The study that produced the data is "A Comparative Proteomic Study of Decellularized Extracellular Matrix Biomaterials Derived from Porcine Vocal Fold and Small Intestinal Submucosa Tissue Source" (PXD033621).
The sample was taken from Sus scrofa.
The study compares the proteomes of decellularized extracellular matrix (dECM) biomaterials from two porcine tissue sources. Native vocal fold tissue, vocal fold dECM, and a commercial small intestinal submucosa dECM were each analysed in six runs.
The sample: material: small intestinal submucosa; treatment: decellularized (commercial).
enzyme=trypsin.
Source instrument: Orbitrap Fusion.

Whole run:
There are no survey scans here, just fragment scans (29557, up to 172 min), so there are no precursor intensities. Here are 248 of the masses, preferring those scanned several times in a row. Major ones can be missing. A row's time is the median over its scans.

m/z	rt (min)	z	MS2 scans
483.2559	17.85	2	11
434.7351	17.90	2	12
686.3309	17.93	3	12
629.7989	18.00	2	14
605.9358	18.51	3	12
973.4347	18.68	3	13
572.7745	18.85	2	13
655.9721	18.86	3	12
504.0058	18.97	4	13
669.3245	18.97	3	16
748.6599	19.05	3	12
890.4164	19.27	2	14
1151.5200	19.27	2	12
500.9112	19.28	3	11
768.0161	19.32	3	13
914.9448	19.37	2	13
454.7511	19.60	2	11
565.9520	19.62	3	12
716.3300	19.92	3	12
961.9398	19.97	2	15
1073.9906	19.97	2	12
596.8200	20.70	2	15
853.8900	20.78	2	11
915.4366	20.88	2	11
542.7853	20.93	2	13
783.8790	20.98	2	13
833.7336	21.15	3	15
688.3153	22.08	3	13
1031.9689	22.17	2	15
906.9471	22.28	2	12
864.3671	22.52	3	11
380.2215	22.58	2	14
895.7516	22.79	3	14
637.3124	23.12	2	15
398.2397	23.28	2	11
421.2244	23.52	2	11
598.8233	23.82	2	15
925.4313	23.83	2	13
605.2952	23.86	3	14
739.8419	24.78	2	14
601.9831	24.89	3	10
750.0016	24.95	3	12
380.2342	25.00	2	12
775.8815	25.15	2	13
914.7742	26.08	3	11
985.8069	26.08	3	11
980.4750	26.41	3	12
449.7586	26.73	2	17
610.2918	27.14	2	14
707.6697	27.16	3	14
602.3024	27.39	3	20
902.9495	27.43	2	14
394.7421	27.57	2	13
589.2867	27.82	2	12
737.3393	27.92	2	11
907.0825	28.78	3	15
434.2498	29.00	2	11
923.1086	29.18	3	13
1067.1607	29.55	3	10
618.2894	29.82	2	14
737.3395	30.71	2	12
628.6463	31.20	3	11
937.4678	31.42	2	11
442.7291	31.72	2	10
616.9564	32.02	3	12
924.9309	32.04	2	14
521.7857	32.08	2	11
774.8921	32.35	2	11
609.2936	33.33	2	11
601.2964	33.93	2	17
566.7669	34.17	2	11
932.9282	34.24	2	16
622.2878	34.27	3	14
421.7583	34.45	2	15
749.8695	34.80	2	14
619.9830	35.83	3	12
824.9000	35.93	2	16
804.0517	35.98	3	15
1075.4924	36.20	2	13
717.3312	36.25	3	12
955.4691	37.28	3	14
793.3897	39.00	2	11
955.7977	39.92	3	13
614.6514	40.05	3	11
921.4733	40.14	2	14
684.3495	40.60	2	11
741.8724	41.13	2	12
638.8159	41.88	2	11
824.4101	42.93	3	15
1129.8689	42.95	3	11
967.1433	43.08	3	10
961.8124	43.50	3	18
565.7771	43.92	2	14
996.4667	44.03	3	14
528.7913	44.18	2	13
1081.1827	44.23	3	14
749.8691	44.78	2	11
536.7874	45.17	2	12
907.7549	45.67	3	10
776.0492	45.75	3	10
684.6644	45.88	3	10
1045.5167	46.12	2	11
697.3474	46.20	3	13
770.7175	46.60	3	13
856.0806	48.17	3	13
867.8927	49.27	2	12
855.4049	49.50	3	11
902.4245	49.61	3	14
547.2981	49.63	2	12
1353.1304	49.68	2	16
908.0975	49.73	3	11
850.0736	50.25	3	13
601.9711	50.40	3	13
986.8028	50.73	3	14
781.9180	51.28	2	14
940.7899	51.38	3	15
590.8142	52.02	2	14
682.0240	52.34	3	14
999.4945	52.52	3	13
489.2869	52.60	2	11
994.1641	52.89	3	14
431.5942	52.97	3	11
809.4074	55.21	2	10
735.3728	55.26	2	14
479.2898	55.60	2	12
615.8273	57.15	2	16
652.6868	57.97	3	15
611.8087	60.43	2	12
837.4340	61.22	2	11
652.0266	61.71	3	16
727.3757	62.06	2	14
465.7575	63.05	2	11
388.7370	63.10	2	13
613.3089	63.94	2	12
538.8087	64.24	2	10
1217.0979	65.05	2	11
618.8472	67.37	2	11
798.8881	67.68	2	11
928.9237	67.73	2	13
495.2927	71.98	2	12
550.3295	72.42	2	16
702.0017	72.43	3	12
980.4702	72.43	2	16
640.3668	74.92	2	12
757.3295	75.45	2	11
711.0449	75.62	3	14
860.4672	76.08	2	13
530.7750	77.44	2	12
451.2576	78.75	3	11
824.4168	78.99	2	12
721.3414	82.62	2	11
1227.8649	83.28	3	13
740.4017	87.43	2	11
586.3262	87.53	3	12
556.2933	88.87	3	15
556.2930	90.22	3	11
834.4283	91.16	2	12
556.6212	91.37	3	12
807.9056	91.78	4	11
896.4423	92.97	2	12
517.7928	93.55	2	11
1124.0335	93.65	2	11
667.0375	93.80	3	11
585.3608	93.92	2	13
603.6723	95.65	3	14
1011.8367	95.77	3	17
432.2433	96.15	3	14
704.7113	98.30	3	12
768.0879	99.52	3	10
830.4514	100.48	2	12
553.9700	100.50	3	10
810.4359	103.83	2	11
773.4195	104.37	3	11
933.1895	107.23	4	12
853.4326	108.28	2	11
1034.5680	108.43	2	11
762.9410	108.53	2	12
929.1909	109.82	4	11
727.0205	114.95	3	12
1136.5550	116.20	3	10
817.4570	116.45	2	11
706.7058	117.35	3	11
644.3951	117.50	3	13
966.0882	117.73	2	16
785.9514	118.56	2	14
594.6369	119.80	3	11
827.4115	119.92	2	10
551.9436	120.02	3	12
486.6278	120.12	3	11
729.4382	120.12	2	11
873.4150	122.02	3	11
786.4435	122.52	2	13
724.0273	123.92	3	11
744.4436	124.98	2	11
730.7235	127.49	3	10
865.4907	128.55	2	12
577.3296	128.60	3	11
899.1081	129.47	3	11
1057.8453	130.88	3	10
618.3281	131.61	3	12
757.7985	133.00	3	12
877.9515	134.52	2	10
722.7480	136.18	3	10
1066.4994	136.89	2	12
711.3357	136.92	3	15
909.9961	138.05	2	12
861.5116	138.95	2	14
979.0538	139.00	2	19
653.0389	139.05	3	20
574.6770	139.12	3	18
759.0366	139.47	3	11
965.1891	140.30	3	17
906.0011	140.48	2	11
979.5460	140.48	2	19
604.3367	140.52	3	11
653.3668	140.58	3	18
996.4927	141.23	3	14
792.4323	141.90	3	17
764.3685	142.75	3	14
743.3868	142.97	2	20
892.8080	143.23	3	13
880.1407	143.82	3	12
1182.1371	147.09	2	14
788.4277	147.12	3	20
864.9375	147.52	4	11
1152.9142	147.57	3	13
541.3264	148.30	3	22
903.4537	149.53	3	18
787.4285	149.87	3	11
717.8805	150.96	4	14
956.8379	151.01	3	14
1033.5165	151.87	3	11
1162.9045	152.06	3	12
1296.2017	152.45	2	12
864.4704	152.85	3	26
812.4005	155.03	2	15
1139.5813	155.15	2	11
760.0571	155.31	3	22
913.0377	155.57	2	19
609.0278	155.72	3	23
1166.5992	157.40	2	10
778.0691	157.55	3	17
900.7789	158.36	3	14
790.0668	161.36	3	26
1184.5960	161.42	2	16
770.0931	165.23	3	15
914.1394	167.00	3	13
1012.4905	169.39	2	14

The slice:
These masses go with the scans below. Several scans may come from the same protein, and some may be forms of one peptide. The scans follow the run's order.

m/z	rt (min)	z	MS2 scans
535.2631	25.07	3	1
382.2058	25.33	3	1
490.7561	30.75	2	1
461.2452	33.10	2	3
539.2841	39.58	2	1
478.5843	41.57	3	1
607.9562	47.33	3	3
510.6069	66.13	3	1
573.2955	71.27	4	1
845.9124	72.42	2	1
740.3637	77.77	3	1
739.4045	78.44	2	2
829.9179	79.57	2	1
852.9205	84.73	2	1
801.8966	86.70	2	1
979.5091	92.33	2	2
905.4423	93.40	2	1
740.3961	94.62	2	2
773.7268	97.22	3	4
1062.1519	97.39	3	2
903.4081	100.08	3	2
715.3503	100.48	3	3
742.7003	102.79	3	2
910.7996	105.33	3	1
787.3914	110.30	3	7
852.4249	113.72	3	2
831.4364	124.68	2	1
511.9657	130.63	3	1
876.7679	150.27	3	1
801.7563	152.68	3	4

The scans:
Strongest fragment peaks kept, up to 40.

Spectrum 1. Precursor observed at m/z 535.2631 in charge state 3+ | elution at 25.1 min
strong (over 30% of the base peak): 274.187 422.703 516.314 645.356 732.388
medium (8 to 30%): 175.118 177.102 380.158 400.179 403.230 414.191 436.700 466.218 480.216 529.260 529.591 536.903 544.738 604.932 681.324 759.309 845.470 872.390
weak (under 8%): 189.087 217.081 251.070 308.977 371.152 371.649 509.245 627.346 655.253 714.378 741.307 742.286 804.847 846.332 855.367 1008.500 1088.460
Peak labels: [(175.118, "y1"), (274.187, "y2"), (403.230, "y3"), (516.314, "y4"), (645.356, "y5"), (732.388, "y6"), (845.470, "y7"), (1008.500, "y8"), (681.324, "y11++"), (509.245, "b4"), (759.309, "b6"), (380.158, "b6++"), (872.390, "b7"), (436.700, "b7++"), (480.216, "b8++"), (1088.460, "b9"), (544.738, "b9++"), (627.346, "y5-H2O"), (714.378, "y6-H2O"), (742.286, "b6-NH3"), (371.152, "b6-H2O++"), (855.367, "b7-NH3"), (529.260, "p-H2O+++"), (529.591, "p-NH3+++"), (189.087, "internal ES-CO"), (217.081, "internal ES"), (251.070, "internal SM[+31.9898]")]
Likeliest peptide: NKHESM[+31.9898]ISELEVR
Estimated confidence: 85%

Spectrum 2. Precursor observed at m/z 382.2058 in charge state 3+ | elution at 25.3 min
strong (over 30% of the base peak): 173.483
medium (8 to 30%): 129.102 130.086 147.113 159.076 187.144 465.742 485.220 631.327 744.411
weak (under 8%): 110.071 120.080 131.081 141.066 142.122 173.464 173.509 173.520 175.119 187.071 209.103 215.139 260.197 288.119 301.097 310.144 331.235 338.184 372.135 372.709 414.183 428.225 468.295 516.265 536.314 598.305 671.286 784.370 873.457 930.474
Peak labels: [(147.113, "y1"), (260.197, "y2"), (331.235, "y3"), (468.295, "y4"), (631.327, "y5"), (744.411, "y6"), (372.709, "y6++"), (873.457, "y7"), (930.474, "y8"), (465.742, "y8++"), (516.265, "y9++"), (215.139, "b2"), (129.102, "y1-H2O"), (130.086, "y1-NH3"), (428.225, "y7-H2O++"), (187.144, "a2"), (288.119, "internal TGE"), (372.135, "internal M[+31.9898]HA"), (414.183, "internal IM[+31.9898]H"), (485.220, "internal IM[+31.9898]HA"), (110.071, "imm H")]
Likeliest peptide: ITGEIM[+31.9898]HALK
Estimated confidence: 90%

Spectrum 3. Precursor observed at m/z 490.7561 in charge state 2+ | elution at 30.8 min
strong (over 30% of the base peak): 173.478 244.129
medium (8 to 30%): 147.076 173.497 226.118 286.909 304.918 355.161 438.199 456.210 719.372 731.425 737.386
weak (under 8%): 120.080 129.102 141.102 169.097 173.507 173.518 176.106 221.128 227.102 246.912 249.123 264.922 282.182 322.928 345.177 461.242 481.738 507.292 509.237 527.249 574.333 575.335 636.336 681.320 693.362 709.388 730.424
Peak labels: [(147.076, "y1"), (244.129, "y2"), (345.177, "y3"), (169.097, "b2"), (282.182, "b3"), (507.292, "b5"), (636.336, "b6"), (737.386, "b7"), (226.118, "y2-H2O"), (227.102, "y2-NH3"), (456.210, "y4-H2O"), (681.320, "y6-H2O"), (719.372, "b7-H2O"), (141.102, "a2"), (709.388, "a7"), (355.161, "internal PQE")]
Likeliest peptide: APIPQETPQ
Estimated confidence: 99%

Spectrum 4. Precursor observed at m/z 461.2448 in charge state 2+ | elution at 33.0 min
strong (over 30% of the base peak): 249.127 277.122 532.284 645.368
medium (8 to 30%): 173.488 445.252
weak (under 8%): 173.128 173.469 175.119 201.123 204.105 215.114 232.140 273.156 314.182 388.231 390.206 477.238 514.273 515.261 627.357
Peak labels: [(175.119, "y1"), (232.140, "y2"), (388.231, "y4"), (445.252, "y5"), (532.284, "y6"), (645.368, "y7"), (277.122, "b2"), (390.206, "b3"), (477.238, "b4"), (215.114, "y2-NH3"), (314.182, "y3-NH3"), (514.273, "y6-H2O"), (515.261, "y6-NH3"), (627.357, "y7-H2O"), (249.127, "a2"), (173.128, "internal LS-CO"), (201.123, "internal LS")]
Likeliest peptide: M[+31.9898]LLSGGVGR
Estimated confidence: 85%

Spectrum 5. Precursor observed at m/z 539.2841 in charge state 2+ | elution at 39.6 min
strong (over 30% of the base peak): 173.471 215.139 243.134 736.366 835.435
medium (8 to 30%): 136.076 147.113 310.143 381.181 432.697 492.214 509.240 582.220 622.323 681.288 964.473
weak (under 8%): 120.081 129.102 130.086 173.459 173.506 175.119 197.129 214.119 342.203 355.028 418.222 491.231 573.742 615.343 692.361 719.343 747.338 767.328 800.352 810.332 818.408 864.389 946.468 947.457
Peak labels: [(147.113, "y1"), (310.143, "y2"), (381.181, "y3"), (509.240, "y4"), (622.323, "y5"), (736.366, "y6"), (835.435, "y7"), (418.222, "y7++"), (964.473, "y8"), (243.134, "b2"), (342.203, "b3"), (129.102, "y1-H2O"), (130.086, "y1-NH3"), (491.231, "y4-H2O"), (492.214, "y4-NH3"), (719.343, "y6-NH3"), (818.408, "y7-NH3"), (946.468, "y8-H2O"), (947.457, "y8-NH3"), (215.139, "a2"), (214.119, "internal VN")]
Likeliest peptide: LEVNLQAM[+31.9898]K
Estimated confidence: 90%

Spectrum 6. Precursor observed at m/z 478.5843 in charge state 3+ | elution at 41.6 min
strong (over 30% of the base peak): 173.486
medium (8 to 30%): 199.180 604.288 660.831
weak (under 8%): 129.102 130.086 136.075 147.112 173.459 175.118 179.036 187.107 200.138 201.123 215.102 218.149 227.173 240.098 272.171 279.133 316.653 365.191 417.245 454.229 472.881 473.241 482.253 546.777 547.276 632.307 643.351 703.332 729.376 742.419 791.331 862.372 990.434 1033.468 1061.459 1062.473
Peak labels: [(147.112, "y1"), (218.149, "y2"), (417.245, "y4"), (482.253, "y8++"), (546.777, "y9++"), (604.288, "y10++"), (660.831, "y11++"), (227.173, "b2"), (129.102, "y1-H2O"), (130.086, "y1-NH3"), (200.138, "y2-H2O"), (201.123, "y2-NH3"), (473.241, "y8-H2O++"), (199.180, "a2"), (547.276, "y9++ 13C")]
Likeliest peptide: LLDEFRQDAQAK
Estimated confidence: 99%

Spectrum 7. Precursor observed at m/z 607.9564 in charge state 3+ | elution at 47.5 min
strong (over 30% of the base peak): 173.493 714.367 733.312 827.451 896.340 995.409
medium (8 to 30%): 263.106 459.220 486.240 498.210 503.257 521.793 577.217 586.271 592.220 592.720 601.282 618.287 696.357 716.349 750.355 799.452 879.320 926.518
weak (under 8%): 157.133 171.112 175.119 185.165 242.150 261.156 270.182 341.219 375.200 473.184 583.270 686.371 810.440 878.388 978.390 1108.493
Peak labels: [(261.156, "y2"), (375.200, "y3"), (503.257, "y4"), (618.287, "y5"), (733.312, "y6"), (896.340, "y7"), (995.409, "y8"), (498.210, "y8++"), (1108.493, "y9"), (601.282, "b5"), (714.367, "b6"), (827.451, "b7"), (926.518, "b8"), (879.320, "y7-NH3"), (978.390, "y8-NH3"), (583.270, "b5-H2O"), (696.357, "b6-H2O"), (686.371, "a6"), (799.452, "a7"), (263.106, "internal VM[+31.9898]")]
Likeliest peptide: KLEDDILVM[+31.9898]DDQNNK
Estimated confidence: 90%

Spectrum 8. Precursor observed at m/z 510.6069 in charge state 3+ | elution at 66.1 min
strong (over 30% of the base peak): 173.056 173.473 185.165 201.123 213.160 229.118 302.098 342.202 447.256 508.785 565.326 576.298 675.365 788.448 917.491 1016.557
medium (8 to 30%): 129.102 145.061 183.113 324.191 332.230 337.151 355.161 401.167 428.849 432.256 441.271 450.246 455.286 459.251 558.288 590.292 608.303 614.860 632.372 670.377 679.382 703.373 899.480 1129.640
Peak labels: [(332.230, "y3"), (447.256, "y4"), (576.298, "y5"), (675.365, "y6"), (788.448, "y7"), (917.491, "y8"), (459.251, "y8++"), (1016.557, "y9"), (508.785, "y9++"), (1129.640, "y10"), (565.326, "y10++"), (614.860, "y11++"), (679.382, "y12++"), (173.056, "b2"), (302.098, "b3"), (401.167, "b4"), (129.102, "y1-H2O"), (558.288, "y5-H2O"), (899.480, "y8-H2O"), (450.246, "y8-H2O++"), (670.377, "y12-H2O++"), (145.061, "a2"), (185.165, "internal VI-CO"), (201.123, "internal EV-CO"), (213.160, "internal VI"), (229.118, "internal EV"), (324.191, "internal EVI-H2O"), (342.202, "internal EVI"), (441.271, "internal EVIV"), (455.286, "internal IVEL")]
Likeliest peptide: GDEVIVELVEN[+0.9840]GKK
Estimated confidence: 99%

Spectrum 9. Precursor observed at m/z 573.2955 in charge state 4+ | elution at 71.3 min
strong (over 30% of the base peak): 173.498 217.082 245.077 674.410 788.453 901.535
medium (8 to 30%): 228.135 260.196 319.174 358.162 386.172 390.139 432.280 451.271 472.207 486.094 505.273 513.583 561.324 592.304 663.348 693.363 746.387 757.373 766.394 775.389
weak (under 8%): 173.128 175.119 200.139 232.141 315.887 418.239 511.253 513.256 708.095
Peak labels: [(175.119, "y1"), (232.141, "y2"), (319.174, "y3"), (418.239, "y4"), (505.273, "y5"), (592.304, "y6"), (663.348, "y7"), (757.373, "b13++")]
Likeliest peptide: KQADLEKEELAEELASSVSGR selected as M+1
Estimated confidence: 90%

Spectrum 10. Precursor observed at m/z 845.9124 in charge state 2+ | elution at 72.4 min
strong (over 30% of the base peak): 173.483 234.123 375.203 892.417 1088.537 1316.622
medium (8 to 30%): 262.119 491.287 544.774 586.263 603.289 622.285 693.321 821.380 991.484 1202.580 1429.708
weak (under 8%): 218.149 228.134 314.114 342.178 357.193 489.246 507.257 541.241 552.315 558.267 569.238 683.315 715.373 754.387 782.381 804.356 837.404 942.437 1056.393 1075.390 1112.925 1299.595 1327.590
Peak labels: [(218.149, "y2"), (507.257, "y4"), (622.285, "y5"), (693.321, "y6"), (821.380, "y7"), (892.417, "y8"), (991.484, "y9"), (1088.537, "y10"), (544.774, "y10++"), (1202.580, "y11"), (1316.622, "y12"), (1429.708, "y13"), (262.119, "b2"), (375.203, "b3"), (489.246, "b4"), (603.289, "b5"), (804.356, "y7-NH3"), (1299.595, "y12-NH3"), (357.193, "b3-H2O"), (586.263, "b5-NH3"), (683.315, "b6-NH3"), (782.381, "b7-NH3"), (234.123, "a2"), (837.404, "p-NH3++"), (228.134, "internal IN"), (342.178, "internal INN")]
Likeliest peptide: NFINNPVAQADW[+31.9898]AAK
Estimated confidence: 90%

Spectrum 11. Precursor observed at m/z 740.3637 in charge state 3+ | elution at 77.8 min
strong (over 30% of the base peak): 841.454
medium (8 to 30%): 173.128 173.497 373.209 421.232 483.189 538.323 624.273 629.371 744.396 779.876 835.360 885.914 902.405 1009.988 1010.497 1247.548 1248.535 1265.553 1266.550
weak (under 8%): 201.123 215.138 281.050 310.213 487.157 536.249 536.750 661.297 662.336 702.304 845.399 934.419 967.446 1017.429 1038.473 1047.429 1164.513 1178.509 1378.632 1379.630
Peak labels: [(629.371, "y5"), (744.396, "y6"), (841.454, "y7"), (421.232, "y7++"), (1009.988, "y18++"), (201.123, "b2"), (536.249, "b5"), (845.399, "b8"), (902.405, "b9"), (1178.509, "b11"), (1265.553, "b12"), (1378.632, "b13"), (1247.548, "b12-H2O"), (624.273, "b12-H2O++"), (173.128, "a2"), (215.138, "internal LT"), (1010.497, "y18++ 13C"), (1266.550, "b12 13C"), (1379.630, "b13 13C")]
Likeliest peptide: SLTM[+15.9949]SGH[+15.9949]VGFESLPDQLVNR
Estimated confidence: 35%

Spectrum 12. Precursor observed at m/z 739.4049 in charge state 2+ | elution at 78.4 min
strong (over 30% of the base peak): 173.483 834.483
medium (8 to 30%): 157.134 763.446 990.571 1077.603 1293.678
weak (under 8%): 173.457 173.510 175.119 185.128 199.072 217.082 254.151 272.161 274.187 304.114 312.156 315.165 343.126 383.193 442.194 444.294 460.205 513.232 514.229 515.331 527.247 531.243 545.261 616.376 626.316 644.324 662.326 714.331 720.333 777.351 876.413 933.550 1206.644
Peak labels: [(175.119, "y1"), (274.187, "y2"), (444.294, "y4"), (515.331, "y5"), (616.376, "y6"), (763.446, "y7"), (834.483, "y8"), (933.550, "y9"), (990.571, "y10"), (1077.603, "y11"), (1206.644, "y12"), (1293.678, "y13"), (185.128, "b2"), (272.161, "b3"), (545.261, "b6"), (644.324, "b7"), (254.151, "b3-H2O"), (383.193, "b4-H2O"), (527.247, "b6-H2O"), (626.316, "b7-H2O"), (157.134, "a2"), (199.072, "internal SE-H2O"), (217.082, "internal SE"), (304.114, "internal SES"), (315.165, "internal SGVA")]
Likeliest peptide: AISESGVAFTAGLVR
Estimated confidence: 99%

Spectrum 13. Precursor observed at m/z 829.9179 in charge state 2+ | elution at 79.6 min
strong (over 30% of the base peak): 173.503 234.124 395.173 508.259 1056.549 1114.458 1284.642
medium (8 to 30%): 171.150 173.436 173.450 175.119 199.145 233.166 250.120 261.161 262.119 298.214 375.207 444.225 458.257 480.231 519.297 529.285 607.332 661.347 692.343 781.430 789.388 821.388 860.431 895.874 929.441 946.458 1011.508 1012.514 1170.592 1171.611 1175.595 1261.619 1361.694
Relative to scan 10, this peptide measures about 31.99 Da lighter. The peaks in common include that scan's b2 and b3. Shifted by that mass: that scan's y7 to 789.388, y8 to 860.431, y10 to 1056.549, y11 to 1170.592, y12 to 1284.642.
Peak labels: [(789.388, "y7"), (860.431, "y8"), (1056.549, "y10"), (1170.592, "y11"), (1284.642, "y12"), (262.119, "b2"), (375.207, "b3"), (234.124, "a2")]
Likeliest peptide: NFINNPVAQADWAAK
Estimated confidence: 90%

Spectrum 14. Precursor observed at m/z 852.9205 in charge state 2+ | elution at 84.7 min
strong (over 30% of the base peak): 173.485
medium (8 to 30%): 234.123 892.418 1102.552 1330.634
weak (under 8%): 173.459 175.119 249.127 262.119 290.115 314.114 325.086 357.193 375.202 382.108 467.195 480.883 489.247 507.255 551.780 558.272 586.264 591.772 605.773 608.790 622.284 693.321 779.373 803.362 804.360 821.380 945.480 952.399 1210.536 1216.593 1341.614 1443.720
Peak labels: [(507.255, "y4"), (622.284, "y5"), (693.321, "y6"), (821.380, "y7"), (892.418, "y8"), (1102.552, "y10"), (551.780, "y10++"), (1216.593, "y11"), (1330.634, "y12"), (1443.720, "y13"), (262.119, "b2"), (375.202, "b3"), (489.247, "b4"), (803.362, "y7-H2O"), (804.360, "y7-NH3"), (357.193, "b3-H2O"), (586.264, "b5-NH3"), (234.123, "a2"), (290.115, "internal W[+31.9898]A")]
Likeliest peptide: NFINNPLAQADW[+31.9898]AAK
Estimated confidence: 85%

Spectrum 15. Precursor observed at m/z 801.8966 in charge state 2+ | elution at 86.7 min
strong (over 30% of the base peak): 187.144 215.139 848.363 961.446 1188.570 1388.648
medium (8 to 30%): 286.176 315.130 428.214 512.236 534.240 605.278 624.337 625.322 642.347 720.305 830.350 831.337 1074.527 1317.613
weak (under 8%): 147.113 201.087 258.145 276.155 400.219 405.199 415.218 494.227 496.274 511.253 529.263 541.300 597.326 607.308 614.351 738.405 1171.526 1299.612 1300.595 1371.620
Peak labels: [(147.113, "y1"), (276.155, "y2"), (405.199, "y3"), (534.240, "y4"), (605.278, "y5"), (720.305, "y6"), (848.363, "y7"), (961.446, "y8"), (1074.527, "y9"), (1188.570, "y10"), (1317.613, "y11"), (1388.648, "y12"), (215.139, "b2"), (286.176, "b3"), (415.218, "b4"), (529.263, "b5"), (642.347, "b6"), (258.145, "y2-H2O"), (830.350, "y7-H2O"), (831.337, "y7-NH3"), (1299.612, "y11-H2O"), (1300.595, "y11-NH3"), (1371.620, "y12-NH3"), (511.253, "b5-H2O"), (512.236, "b5-NH3"), (624.337, "b6-H2O"), (625.322, "b6-NH3"), (738.405, "b7-NH3"), (187.144, "a2"), (614.351, "a6"), (201.087, "internal AE"), (315.130, "internal AEN"), (428.214, "internal LAEN")]
Likeliest peptide: TLAENLIQDAEEEK
Estimated confidence: 99%

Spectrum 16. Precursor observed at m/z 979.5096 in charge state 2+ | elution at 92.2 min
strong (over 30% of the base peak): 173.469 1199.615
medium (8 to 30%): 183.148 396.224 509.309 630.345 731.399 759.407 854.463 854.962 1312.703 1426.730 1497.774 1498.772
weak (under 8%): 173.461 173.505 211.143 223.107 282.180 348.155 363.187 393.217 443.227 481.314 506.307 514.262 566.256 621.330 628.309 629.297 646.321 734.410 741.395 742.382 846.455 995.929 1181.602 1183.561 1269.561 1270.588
Peak labels: [(363.187, "y3"), (630.345, "y6"), (731.399, "y7"), (1199.615, "y11"), (1312.703, "y12"), (1426.730, "y13"), (1497.774, "y14"), (854.463, "y16++"), (348.155, "b3"), (646.321, "b6"), (759.407, "b7"), (1181.602, "y11-H2O"), (443.227, "b4-H2O"), (514.262, "b5-H2O"), (628.309, "b6-H2O"), (629.297, "b6-NH3"), (741.395, "b7-H2O"), (742.382, "b7-NH3"), (223.107, "a2"), (183.148, "internal PI-CO"), (211.143, "internal PI"), (282.180, "internal PIA"), (396.224, "internal PIAN"), (509.309, "internal PIANI"), (854.962, "y16++ 13C"), (1498.772, "y14 13C")]
Likeliest peptide: SYPIANIPEELTPVATDK
Estimated confidence: 99%

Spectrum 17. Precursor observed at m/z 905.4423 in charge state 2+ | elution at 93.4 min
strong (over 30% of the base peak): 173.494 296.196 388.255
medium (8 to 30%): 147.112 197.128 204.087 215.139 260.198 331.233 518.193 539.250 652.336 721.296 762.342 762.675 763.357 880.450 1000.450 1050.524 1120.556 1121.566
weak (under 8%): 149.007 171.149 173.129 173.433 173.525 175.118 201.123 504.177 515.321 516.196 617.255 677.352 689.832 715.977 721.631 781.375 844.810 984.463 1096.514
Peak labels: [(147.112, "y1"), (260.198, "y2"), (331.233, "y3"), (388.255, "y4"), (539.250, "y5"), (652.336, "y6"), (781.375, "y7"), (880.450, "y8"), (1096.514, "y10"), (215.139, "b2"), (763.357, "y7-H2O"), (197.128, "b2-H2O"), (296.196, "b3-H2O"), (173.129, "internal TV-CO"), (201.123, "internal TV")]
Likeliest peptide: ITVVDDADTVELC[+47.9847]GALK
Estimated confidence: 45%
Other candidates: ITVVDDADTVEIC[+47.9847]GALK (confidence 45%)
Leucine and isoleucine cannot be told apart here.

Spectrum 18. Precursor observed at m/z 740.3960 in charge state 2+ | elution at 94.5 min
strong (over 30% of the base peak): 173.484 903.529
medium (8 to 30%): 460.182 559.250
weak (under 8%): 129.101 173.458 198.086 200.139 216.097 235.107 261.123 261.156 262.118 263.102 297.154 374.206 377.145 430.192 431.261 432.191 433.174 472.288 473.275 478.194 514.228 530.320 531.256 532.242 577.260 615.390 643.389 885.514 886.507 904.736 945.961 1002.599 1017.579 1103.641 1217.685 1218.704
Peak labels: [(261.156, "y2"), (431.261, "y4"), (903.529, "y8"), (1002.599, "y9"), (1103.641, "y10"), (1217.685, "y11"), (263.102, "b2"), (377.145, "b3"), (478.194, "b4"), (577.260, "b5"), (129.101, "y1-H2O"), (886.507, "y8-NH3"), (460.182, "b4-H2O"), (559.250, "b5-H2O"), (235.107, "a2"), (198.086, "internal NT-H2O"), (216.097, "internal NT"), (261.123, "internal PY"), (262.118, "internal FN"), (374.206, "internal PYI"), (473.275, "internal VPYI")]
Likeliest peptide: DFNTVPYIVGINK
Estimated confidence: 99%

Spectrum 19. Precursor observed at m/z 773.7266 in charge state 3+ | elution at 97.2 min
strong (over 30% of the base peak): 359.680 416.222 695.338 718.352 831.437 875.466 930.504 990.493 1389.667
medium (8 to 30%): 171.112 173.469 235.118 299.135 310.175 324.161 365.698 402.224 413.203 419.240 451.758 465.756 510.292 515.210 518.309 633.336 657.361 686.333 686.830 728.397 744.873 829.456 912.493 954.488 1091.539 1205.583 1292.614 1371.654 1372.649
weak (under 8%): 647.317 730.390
Peak labels: [(310.175, "y2"), (510.292, "y4"), (657.361, "y5"), (728.397, "y6"), (875.466, "y7"), (990.493, "y8"), (1091.539, "y9"), (1205.583, "y10"), (1292.614, "y11"), (1389.667, "y12"), (695.338, "y12++"), (744.873, "y13++"), (413.203, "b4"), (647.317, "b6"), (324.161, "b6++"), (718.352, "b7"), (359.680, "b7++"), (831.437, "b8"), (416.222, "b8++"), (930.504, "b9"), (465.756, "b9++"), (1371.654, "y12-H2O"), (1372.649, "y12-NH3"), (686.333, "y12-H2O++"), (686.830, "y12-NH3++"), (912.493, "b9-H2O"), (171.112, "a2"), (235.118, "internal PH"), (299.135, "internal PSN"), (419.240, "internal PHAI"), (515.210, "internal PSNTD"), (518.309, "internal PHAIV")]
Likeliest peptide: TPVDPHAIVPSNTDFAFSLYK
Estimated confidence: 99%

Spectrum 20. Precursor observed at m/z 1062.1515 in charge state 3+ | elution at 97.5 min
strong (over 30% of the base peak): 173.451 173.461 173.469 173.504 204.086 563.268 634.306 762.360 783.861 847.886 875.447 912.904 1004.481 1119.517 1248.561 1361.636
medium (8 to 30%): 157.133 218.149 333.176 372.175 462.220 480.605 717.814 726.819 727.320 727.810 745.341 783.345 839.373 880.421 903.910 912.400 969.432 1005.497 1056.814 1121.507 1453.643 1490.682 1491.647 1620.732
Peak labels: [(218.149, "y2"), (333.176, "y3"), (462.220, "y4"), (563.268, "y5"), (634.306, "y6"), (762.360, "y7"), (875.447, "y8"), (1004.481, "y9"), (1119.517, "y10"), (1248.561, "y11"), (1361.636, "y12"), (1490.682, "y13"), (726.819, "b12++"), (847.886, "b14++"), (912.400, "b15++"), (745.341, "y7-NH3"), (1491.647, "y25-H2O++"), (717.814, "b12-H2O++"), (839.373, "b14-NH3++"), (157.133, "a2"), (372.175, "internal LEE"), (727.320, "b12++ 13C"), (912.904, "b15++ 13C")]
Likeliest peptide: ALETQM[+15.9949]EEM[+15.9949]KTQLEELEDELQATEDAK
Estimated confidence: 99%

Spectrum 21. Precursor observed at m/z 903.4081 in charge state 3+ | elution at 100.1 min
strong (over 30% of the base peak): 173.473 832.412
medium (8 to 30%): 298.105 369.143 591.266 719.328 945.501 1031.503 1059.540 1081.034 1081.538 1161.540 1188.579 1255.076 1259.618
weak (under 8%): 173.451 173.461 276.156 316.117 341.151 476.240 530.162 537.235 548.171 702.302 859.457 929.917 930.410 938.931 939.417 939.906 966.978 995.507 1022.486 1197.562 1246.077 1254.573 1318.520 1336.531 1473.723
Peak labels: [(276.156, "y2"), (476.240, "y4"), (591.266, "y5"), (719.328, "y6"), (832.412, "y7"), (945.501, "y8"), (1059.540, "y9"), (1188.579, "y10"), (1259.618, "y11"), (966.978, "y17++"), (1031.503, "y18++"), (1081.034, "y19++"), (1161.540, "y20++"), (1254.573, "y22++"), (316.117, "b3"), (548.171, "b5"), (1336.531, "b12"), (938.931, "b17++"), (702.302, "y6-NH3"), (1022.486, "y18-H2O++"), (1246.077, "y22-NH3++"), (298.105, "b3-H2O"), (369.143, "b4-H2O"), (530.162, "b5-H2O"), (1318.520, "b12-H2O"), (929.917, "b17-H2O++"), (930.410, "b17-NH3++"), (1081.538, "y19++ 13C"), (1255.076, "y22++ 13C")]
Likeliest peptide: EADAC[+58.0055]VESEDKTLAENLIQDAEEK
Estimated confidence: 99%

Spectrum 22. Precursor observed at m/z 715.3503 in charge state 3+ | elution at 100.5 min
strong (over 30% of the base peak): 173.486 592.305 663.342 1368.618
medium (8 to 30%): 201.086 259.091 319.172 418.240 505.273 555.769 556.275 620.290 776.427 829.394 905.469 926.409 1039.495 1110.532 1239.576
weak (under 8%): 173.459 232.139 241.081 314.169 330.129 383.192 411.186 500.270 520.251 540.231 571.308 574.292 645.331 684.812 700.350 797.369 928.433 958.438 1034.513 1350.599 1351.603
Peak labels: [(232.139, "y2"), (319.172, "y3"), (418.240, "y4"), (505.273, "y5"), (592.305, "y6"), (663.342, "y7"), (776.427, "y8"), (905.469, "y9"), (1034.513, "y10"), (411.186, "b4"), (540.231, "b5"), (797.369, "b7"), (926.409, "b8"), (1039.495, "b9"), (520.251, "b9++"), (1110.532, "b10"), (555.769, "b10++"), (1239.576, "b11"), (620.290, "b11++"), (1368.618, "b12"), (684.812, "b12++"), (574.292, "y6-H2O"), (645.331, "y7-H2O"), (1350.599, "b12-H2O"), (383.192, "a4"), (201.086, "internal AE"), (241.081, "internal EE-H2O"), (259.091, "internal EE"), (314.169, "internal ELA"), (330.129, "internal AEE"), (500.270, "internal LEKE"), (556.275, "b10++ 13C"), (1351.603, "b12-H2O 13C")]
Likeliest peptide: [-17.0265]-QADLEKEELAEELASSVSGR
Estimated confidence: 99%

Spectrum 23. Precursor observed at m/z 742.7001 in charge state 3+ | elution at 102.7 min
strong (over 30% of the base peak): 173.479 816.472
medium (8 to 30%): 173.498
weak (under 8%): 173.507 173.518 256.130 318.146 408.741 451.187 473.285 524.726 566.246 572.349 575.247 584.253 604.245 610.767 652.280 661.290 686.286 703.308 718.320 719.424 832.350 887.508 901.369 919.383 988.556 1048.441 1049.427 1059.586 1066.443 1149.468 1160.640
Peak labels: [(473.285, "y4"), (572.349, "y5"), (719.424, "y6"), (816.472, "y7"), (408.741, "y7++"), (887.508, "y8"), (988.556, "y9"), (1059.586, "y10"), (1160.640, "y11"), (604.245, "b6"), (703.308, "b7"), (832.350, "b8"), (919.383, "b9"), (1066.443, "b10"), (686.286, "b7-NH3"), (901.369, "b9-H2O"), (1048.441, "b10-H2O"), (1049.427, "b10-NH3"), (256.130, "internal PSA")]
Likeliest peptide: NPSAM[+31.9898]AVESFTATAPFVQIGR
Estimated confidence: 85%

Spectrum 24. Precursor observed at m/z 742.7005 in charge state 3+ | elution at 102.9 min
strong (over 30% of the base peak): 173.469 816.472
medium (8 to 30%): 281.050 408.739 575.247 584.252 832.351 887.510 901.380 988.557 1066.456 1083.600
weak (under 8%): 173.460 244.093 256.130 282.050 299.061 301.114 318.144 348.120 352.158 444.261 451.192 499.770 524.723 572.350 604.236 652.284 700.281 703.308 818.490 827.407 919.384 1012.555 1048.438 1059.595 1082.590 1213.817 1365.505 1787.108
The same precursor as scan 23 and at about the same time. A modification may sit on another residue here, which would move the fragments between the two sites. Shared peaks include that scan's b9, b10, y5, y7, y7++, y8, y9 and y10.
Peak labels: [(572.350, "y5"), (816.472, "y7"), (408.739, "y7++"), (887.510, "y8"), (444.261, "y8++"), (988.557, "y9"), (1059.595, "y10"), (604.236, "b6"), (703.308, "b7"), (832.351, "b8"), (919.384, "b9"), (1066.456, "b10"), (901.380, "b9-H2O"), (1048.438, "b10-H2O")]
Likeliest peptide: NP[+15.9949]SAM[+15.9949]AVESFTATAPFVQIGR
Estimated confidence: 70%

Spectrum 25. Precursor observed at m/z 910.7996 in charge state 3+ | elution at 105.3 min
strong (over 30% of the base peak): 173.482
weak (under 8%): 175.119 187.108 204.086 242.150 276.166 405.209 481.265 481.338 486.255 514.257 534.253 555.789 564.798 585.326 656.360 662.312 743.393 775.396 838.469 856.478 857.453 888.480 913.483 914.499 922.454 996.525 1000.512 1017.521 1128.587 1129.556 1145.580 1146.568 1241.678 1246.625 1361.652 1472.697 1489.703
Peak labels: [(175.119, "y1"), (276.166, "y2"), (405.209, "y3"), (534.253, "y4"), (662.312, "y5"), (775.396, "y6"), (888.480, "y7"), (1017.521, "y8"), (1145.580, "y9"), (1246.625, "y10"), (1361.652, "y11"), (1489.703, "y12"), (486.255, "b4"), (585.326, "b5"), (656.360, "b6"), (743.393, "b7"), (856.478, "b8"), (1128.587, "b11"), (564.798, "b11++"), (1241.678, "b12"), (1472.697, "y12-NH3"), (838.469, "b8-H2O"), (555.789, "b11-H2O++")]
Likeliest peptide: LAK[+58.0055]DVASLGSQLQDTQELLQEETR
Estimated confidence: 70%

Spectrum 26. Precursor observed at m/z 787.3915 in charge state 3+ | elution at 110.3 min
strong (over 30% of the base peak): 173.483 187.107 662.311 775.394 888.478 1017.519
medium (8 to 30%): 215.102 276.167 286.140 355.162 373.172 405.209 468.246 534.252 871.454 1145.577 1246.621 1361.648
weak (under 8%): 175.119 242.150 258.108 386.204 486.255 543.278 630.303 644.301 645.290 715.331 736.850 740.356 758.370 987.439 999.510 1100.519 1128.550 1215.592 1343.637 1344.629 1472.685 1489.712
Peak labels: [(175.119, "y1"), (276.167, "y2"), (405.209, "y3"), (534.252, "y4"), (662.311, "y5"), (775.394, "y6"), (888.478, "y7"), (1017.519, "y8"), (1145.577, "y9"), (1246.621, "y10"), (1361.648, "y11"), (1489.712, "y12"), (215.102, "b2"), (286.140, "b3"), (373.172, "b4"), (486.255, "b5"), (543.278, "b6"), (630.303, "b7"), (758.370, "b8"), (871.454, "b9"), (999.510, "b10"), (1215.592, "b12"), (1343.637, "b13"), (1472.685, "b14"), (644.301, "y5-H2O"), (645.290, "y5-NH3"), (1128.550, "y9-NH3"), (1344.629, "y11-NH3"), (736.850, "y12-NH3++"), (355.162, "b4-H2O"), (468.246, "b5-H2O"), (740.356, "b8-H2O"), (187.107, "a2"), (242.150, "internal QL"), (258.108, "internal QE"), (386.204, "internal LGSQ")]
Likeliest peptide: DVASLGSQLQDTQELLQEETR
Estimated confidence: 99%

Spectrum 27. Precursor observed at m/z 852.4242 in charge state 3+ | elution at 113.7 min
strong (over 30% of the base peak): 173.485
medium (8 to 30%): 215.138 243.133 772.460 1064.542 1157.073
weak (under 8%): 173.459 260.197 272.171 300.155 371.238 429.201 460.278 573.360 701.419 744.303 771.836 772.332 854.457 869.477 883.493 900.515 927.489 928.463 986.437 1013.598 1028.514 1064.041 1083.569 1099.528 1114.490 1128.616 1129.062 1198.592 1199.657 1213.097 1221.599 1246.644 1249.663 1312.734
Peak labels: [(260.197, "y2"), (460.278, "y4"), (573.360, "y5"), (701.419, "y6"), (772.460, "y7"), (900.515, "y8"), (1013.598, "y9"), (1128.616, "y10"), (1199.657, "y11"), (1312.734, "y12"), (927.489, "y16++"), (1028.514, "y18++"), (1064.041, "y19++"), (1157.073, "y21++"), (1221.599, "y22++"), (243.133, "b2"), (300.155, "b3"), (429.201, "b4"), (771.836, "b14++"), (883.493, "y8-NH3"), (1213.097, "y22-NH3++"), (215.138, "a2"), (772.332, "b14++ 13C"), (1064.542, "y19++ 13C")]
Likeliest peptide: LEGEASDFHEQIADLQAQIAELK
Estimated confidence: 99%

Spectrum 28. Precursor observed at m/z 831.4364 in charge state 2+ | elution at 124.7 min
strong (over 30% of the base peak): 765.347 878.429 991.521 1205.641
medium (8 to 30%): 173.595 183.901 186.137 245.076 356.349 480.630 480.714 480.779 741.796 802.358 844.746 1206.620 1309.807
Peak labels: [(765.347, "y7"), (878.429, "y8"), (991.521, "y9"), (1205.641, "y11"), (245.076, "b2")]
Likeliest peptide: EDVLTLLLPVM[+31.9898]GDSK
Estimated confidence: 35%

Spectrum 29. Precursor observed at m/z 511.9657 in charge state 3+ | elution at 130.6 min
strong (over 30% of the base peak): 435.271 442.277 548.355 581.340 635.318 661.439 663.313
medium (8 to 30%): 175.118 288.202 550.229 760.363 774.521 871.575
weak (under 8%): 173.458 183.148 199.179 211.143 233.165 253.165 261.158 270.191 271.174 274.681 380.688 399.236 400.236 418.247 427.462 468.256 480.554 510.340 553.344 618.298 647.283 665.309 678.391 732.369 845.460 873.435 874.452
Peak labels: [(175.118, "y1"), (288.202, "y2"), (435.271, "y3"), (548.355, "y4"), (274.681, "y4++"), (661.439, "y5"), (774.521, "y6"), (871.575, "y7"), (270.191, "b2"), (399.236, "b3"), (550.229, "b4"), (663.313, "b5"), (760.363, "b6"), (380.688, "b6++"), (271.174, "y2-NH3"), (418.247, "y3-NH3"), (253.165, "b2-NH3"), (635.318, "a5"), (732.369, "a6"), (183.148, "internal LP-CO"), (211.143, "internal LP"), (233.165, "internal IF-CO"), (261.158, "internal IF")]
Likeliest peptide: LREC[+47.9847]LPLIIFLR
Estimated confidence: 90%

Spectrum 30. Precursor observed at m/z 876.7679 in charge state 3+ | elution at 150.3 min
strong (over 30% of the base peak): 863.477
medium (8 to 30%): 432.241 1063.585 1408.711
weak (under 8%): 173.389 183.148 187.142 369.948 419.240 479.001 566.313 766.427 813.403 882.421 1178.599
Peak labels: [(419.240, "y3"), (566.313, "y4"), (766.427, "y6"), (863.477, "y7"), (432.241, "y7++"), (1063.585, "y9"), (1408.711, "y12"), (187.142, "a2")]
Likeliest peptide: ITC[+58.0055]VYDPLGTVTEDSLPSLFFPR
Estimated confidence: 90%

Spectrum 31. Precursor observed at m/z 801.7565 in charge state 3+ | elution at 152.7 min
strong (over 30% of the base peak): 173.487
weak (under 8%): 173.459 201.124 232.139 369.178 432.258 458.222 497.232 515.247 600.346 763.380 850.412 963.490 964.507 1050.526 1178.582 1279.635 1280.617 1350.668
Peak labels: [(232.139, "y2"), (432.258, "y4"), (600.346, "y6"), (763.380, "y7"), (850.412, "y8"), (963.490, "y9"), (1050.526, "y10"), (1178.582, "y11"), (1279.635, "y12"), (1350.668, "y13"), (458.222, "b5"), (515.247, "b6"), (964.507, "y20-H2O++"), (369.178, "b4-H2O"), (497.232, "b6-H2O"), (201.124, "a2")]
Likeliest peptide: DLSAAGIGLLAAATQSLSM[+31.9898]PASLGR
Estimated confidence: 90%

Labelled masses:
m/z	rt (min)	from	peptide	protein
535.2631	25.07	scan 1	NKHESM[+31.9898]ISELEVR	Myosin-11 (A0A8D1AHE1)
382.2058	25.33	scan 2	ITGEIM[+31.9898]HALK	PDLIM7
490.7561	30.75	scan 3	APIPQETPQ	Myosin-11 (A0A8D1AHE1)
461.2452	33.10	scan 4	M[+31.9898]LLSGGVGR	Olfactomedin-like domain-containing protein (A0A4X1SIJ4)
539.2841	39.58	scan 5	LEVNLQAM[+31.9898]K	a variant or close relative of Myosin-11 (A0A8D1AHE1)
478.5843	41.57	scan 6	LLDEFRQDAQAK	Serpin A3-8 (A0A4X1SFV1)
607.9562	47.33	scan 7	KLEDDILVM[+31.9898]DDQNNK	Myosin-11 (A0A8D1AHE1)
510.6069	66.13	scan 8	GDEVIVELVEN[+0.9840]GKK	Myosin-11 (A0A8D1AHE1)
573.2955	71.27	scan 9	KQADLEKEELAEELASSVSGR selected as M+1	Myosin-11 (A0A8D1AHE1)
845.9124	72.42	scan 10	NFINNPVAQADW[+31.9898]AAK	Myosin-11 (A0A8D1AHE1)
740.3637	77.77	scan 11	SLTM[+15.9949]SGH[+15.9949]VGFESLPDQLVNR (only a guess)	SEPTIN10, if the peptide is right
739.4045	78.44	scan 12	AISESGVAFTAGLVR	a variant or close relative of Liver carboxylesterase (Q29550)
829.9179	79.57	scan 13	NFINNPVAQADWAAK	Myosin-11 (A0A8D1AHE1)
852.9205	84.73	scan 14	NFINNPLAQADW[+31.9898]AAK	a variant or close relative of Myosin-11 (A0A8D1AHE1)
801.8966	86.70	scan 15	TLAENLIQDAEEEK	Olfactomedin-like domain-containing protein (A0A4X1SIJ4)
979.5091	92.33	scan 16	SYPIANIPEELTPVATDK	Liver carboxylesterase (Q29550)
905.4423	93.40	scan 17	ITVVDDADTVELC[+47.9847]GALK (I or L uncertain)	GPD1L
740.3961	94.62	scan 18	DFNTVPYIVGINK	Liver carboxylesterase (Q29550)
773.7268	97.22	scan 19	TPVDPHAIVPSNTDFAFSLYK	Serpin A3-8 (A0A4X1SFV1)
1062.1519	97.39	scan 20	ALETQM[+15.9949]EEM[+15.9949]KTQLEELEDELQATEDAK	Myosin-11 (A0A8D1AHE1)
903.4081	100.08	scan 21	EADAC[+58.0055]VESEDKTLAENLIQDAEEK	a variant or close relative of Olfactomedin-like domain-containing protein (A0A4X1SIJ4)
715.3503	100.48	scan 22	[-17.0265]-QADLEKEELAEELASSVSGR	Myosin-11 (A0A8D1AHE1)
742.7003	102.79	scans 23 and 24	NPSAM[+31.9898]AVESFTATAPFVQIGR	TMEM43
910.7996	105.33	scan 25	LAK[+58.0055]DVASLGSQLQDTQELLQEETR (uncertain)	Myosin-11 (A0A8D1AHE1), if the peptide is right
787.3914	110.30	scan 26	DVASLGSQLQDTQELLQEETR	Myosin-11 (A0A8D1AHE1)
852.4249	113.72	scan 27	LEGEASDFHEQIADLQAQIAELK	Myosin-11 (A0A8D1AHE1)
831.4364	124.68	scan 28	EDVLTLLLPVM[+31.9898]GDSK (only a guess)	PSMD2, if the peptide is right
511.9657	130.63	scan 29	LREC[+47.9847]LPLIIFLR	RPS4X
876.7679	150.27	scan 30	ITC[+58.0055]VYDPLGTVTEDSLPSLFFPR	a variant or close relative of Olfactomedin-like domain-containing protein (A0A4X1SIJ4)
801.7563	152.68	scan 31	DLSAAGIGLLAAATQSLSM[+31.9898]PASLGR	MATR3

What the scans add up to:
- Scans 1, 3, 5, 7, 8, 9, 10, 13, 14, 20, 22, 26 and 27: 12 peptides of Myosin-11 (A0A8D1AHE1) or of its close relatives. Scan 25 may belong here too.
- Scans 4, 15, 21 and 30: 4 peptides of Olfactomedin-like domain-containing protein (A0A4X1SIJ4) or of its close relatives.
- Scans 6 and 19: 2 peptides of Serpin A3-8 (LOC396685, A0A4X1SFV1). These scans cover residues 45-65 and 152-163 of its 423 residues.
- Scans 12, 16 and 18: 3 peptides of Liver carboxylesterase (Q29550) or of its close relatives.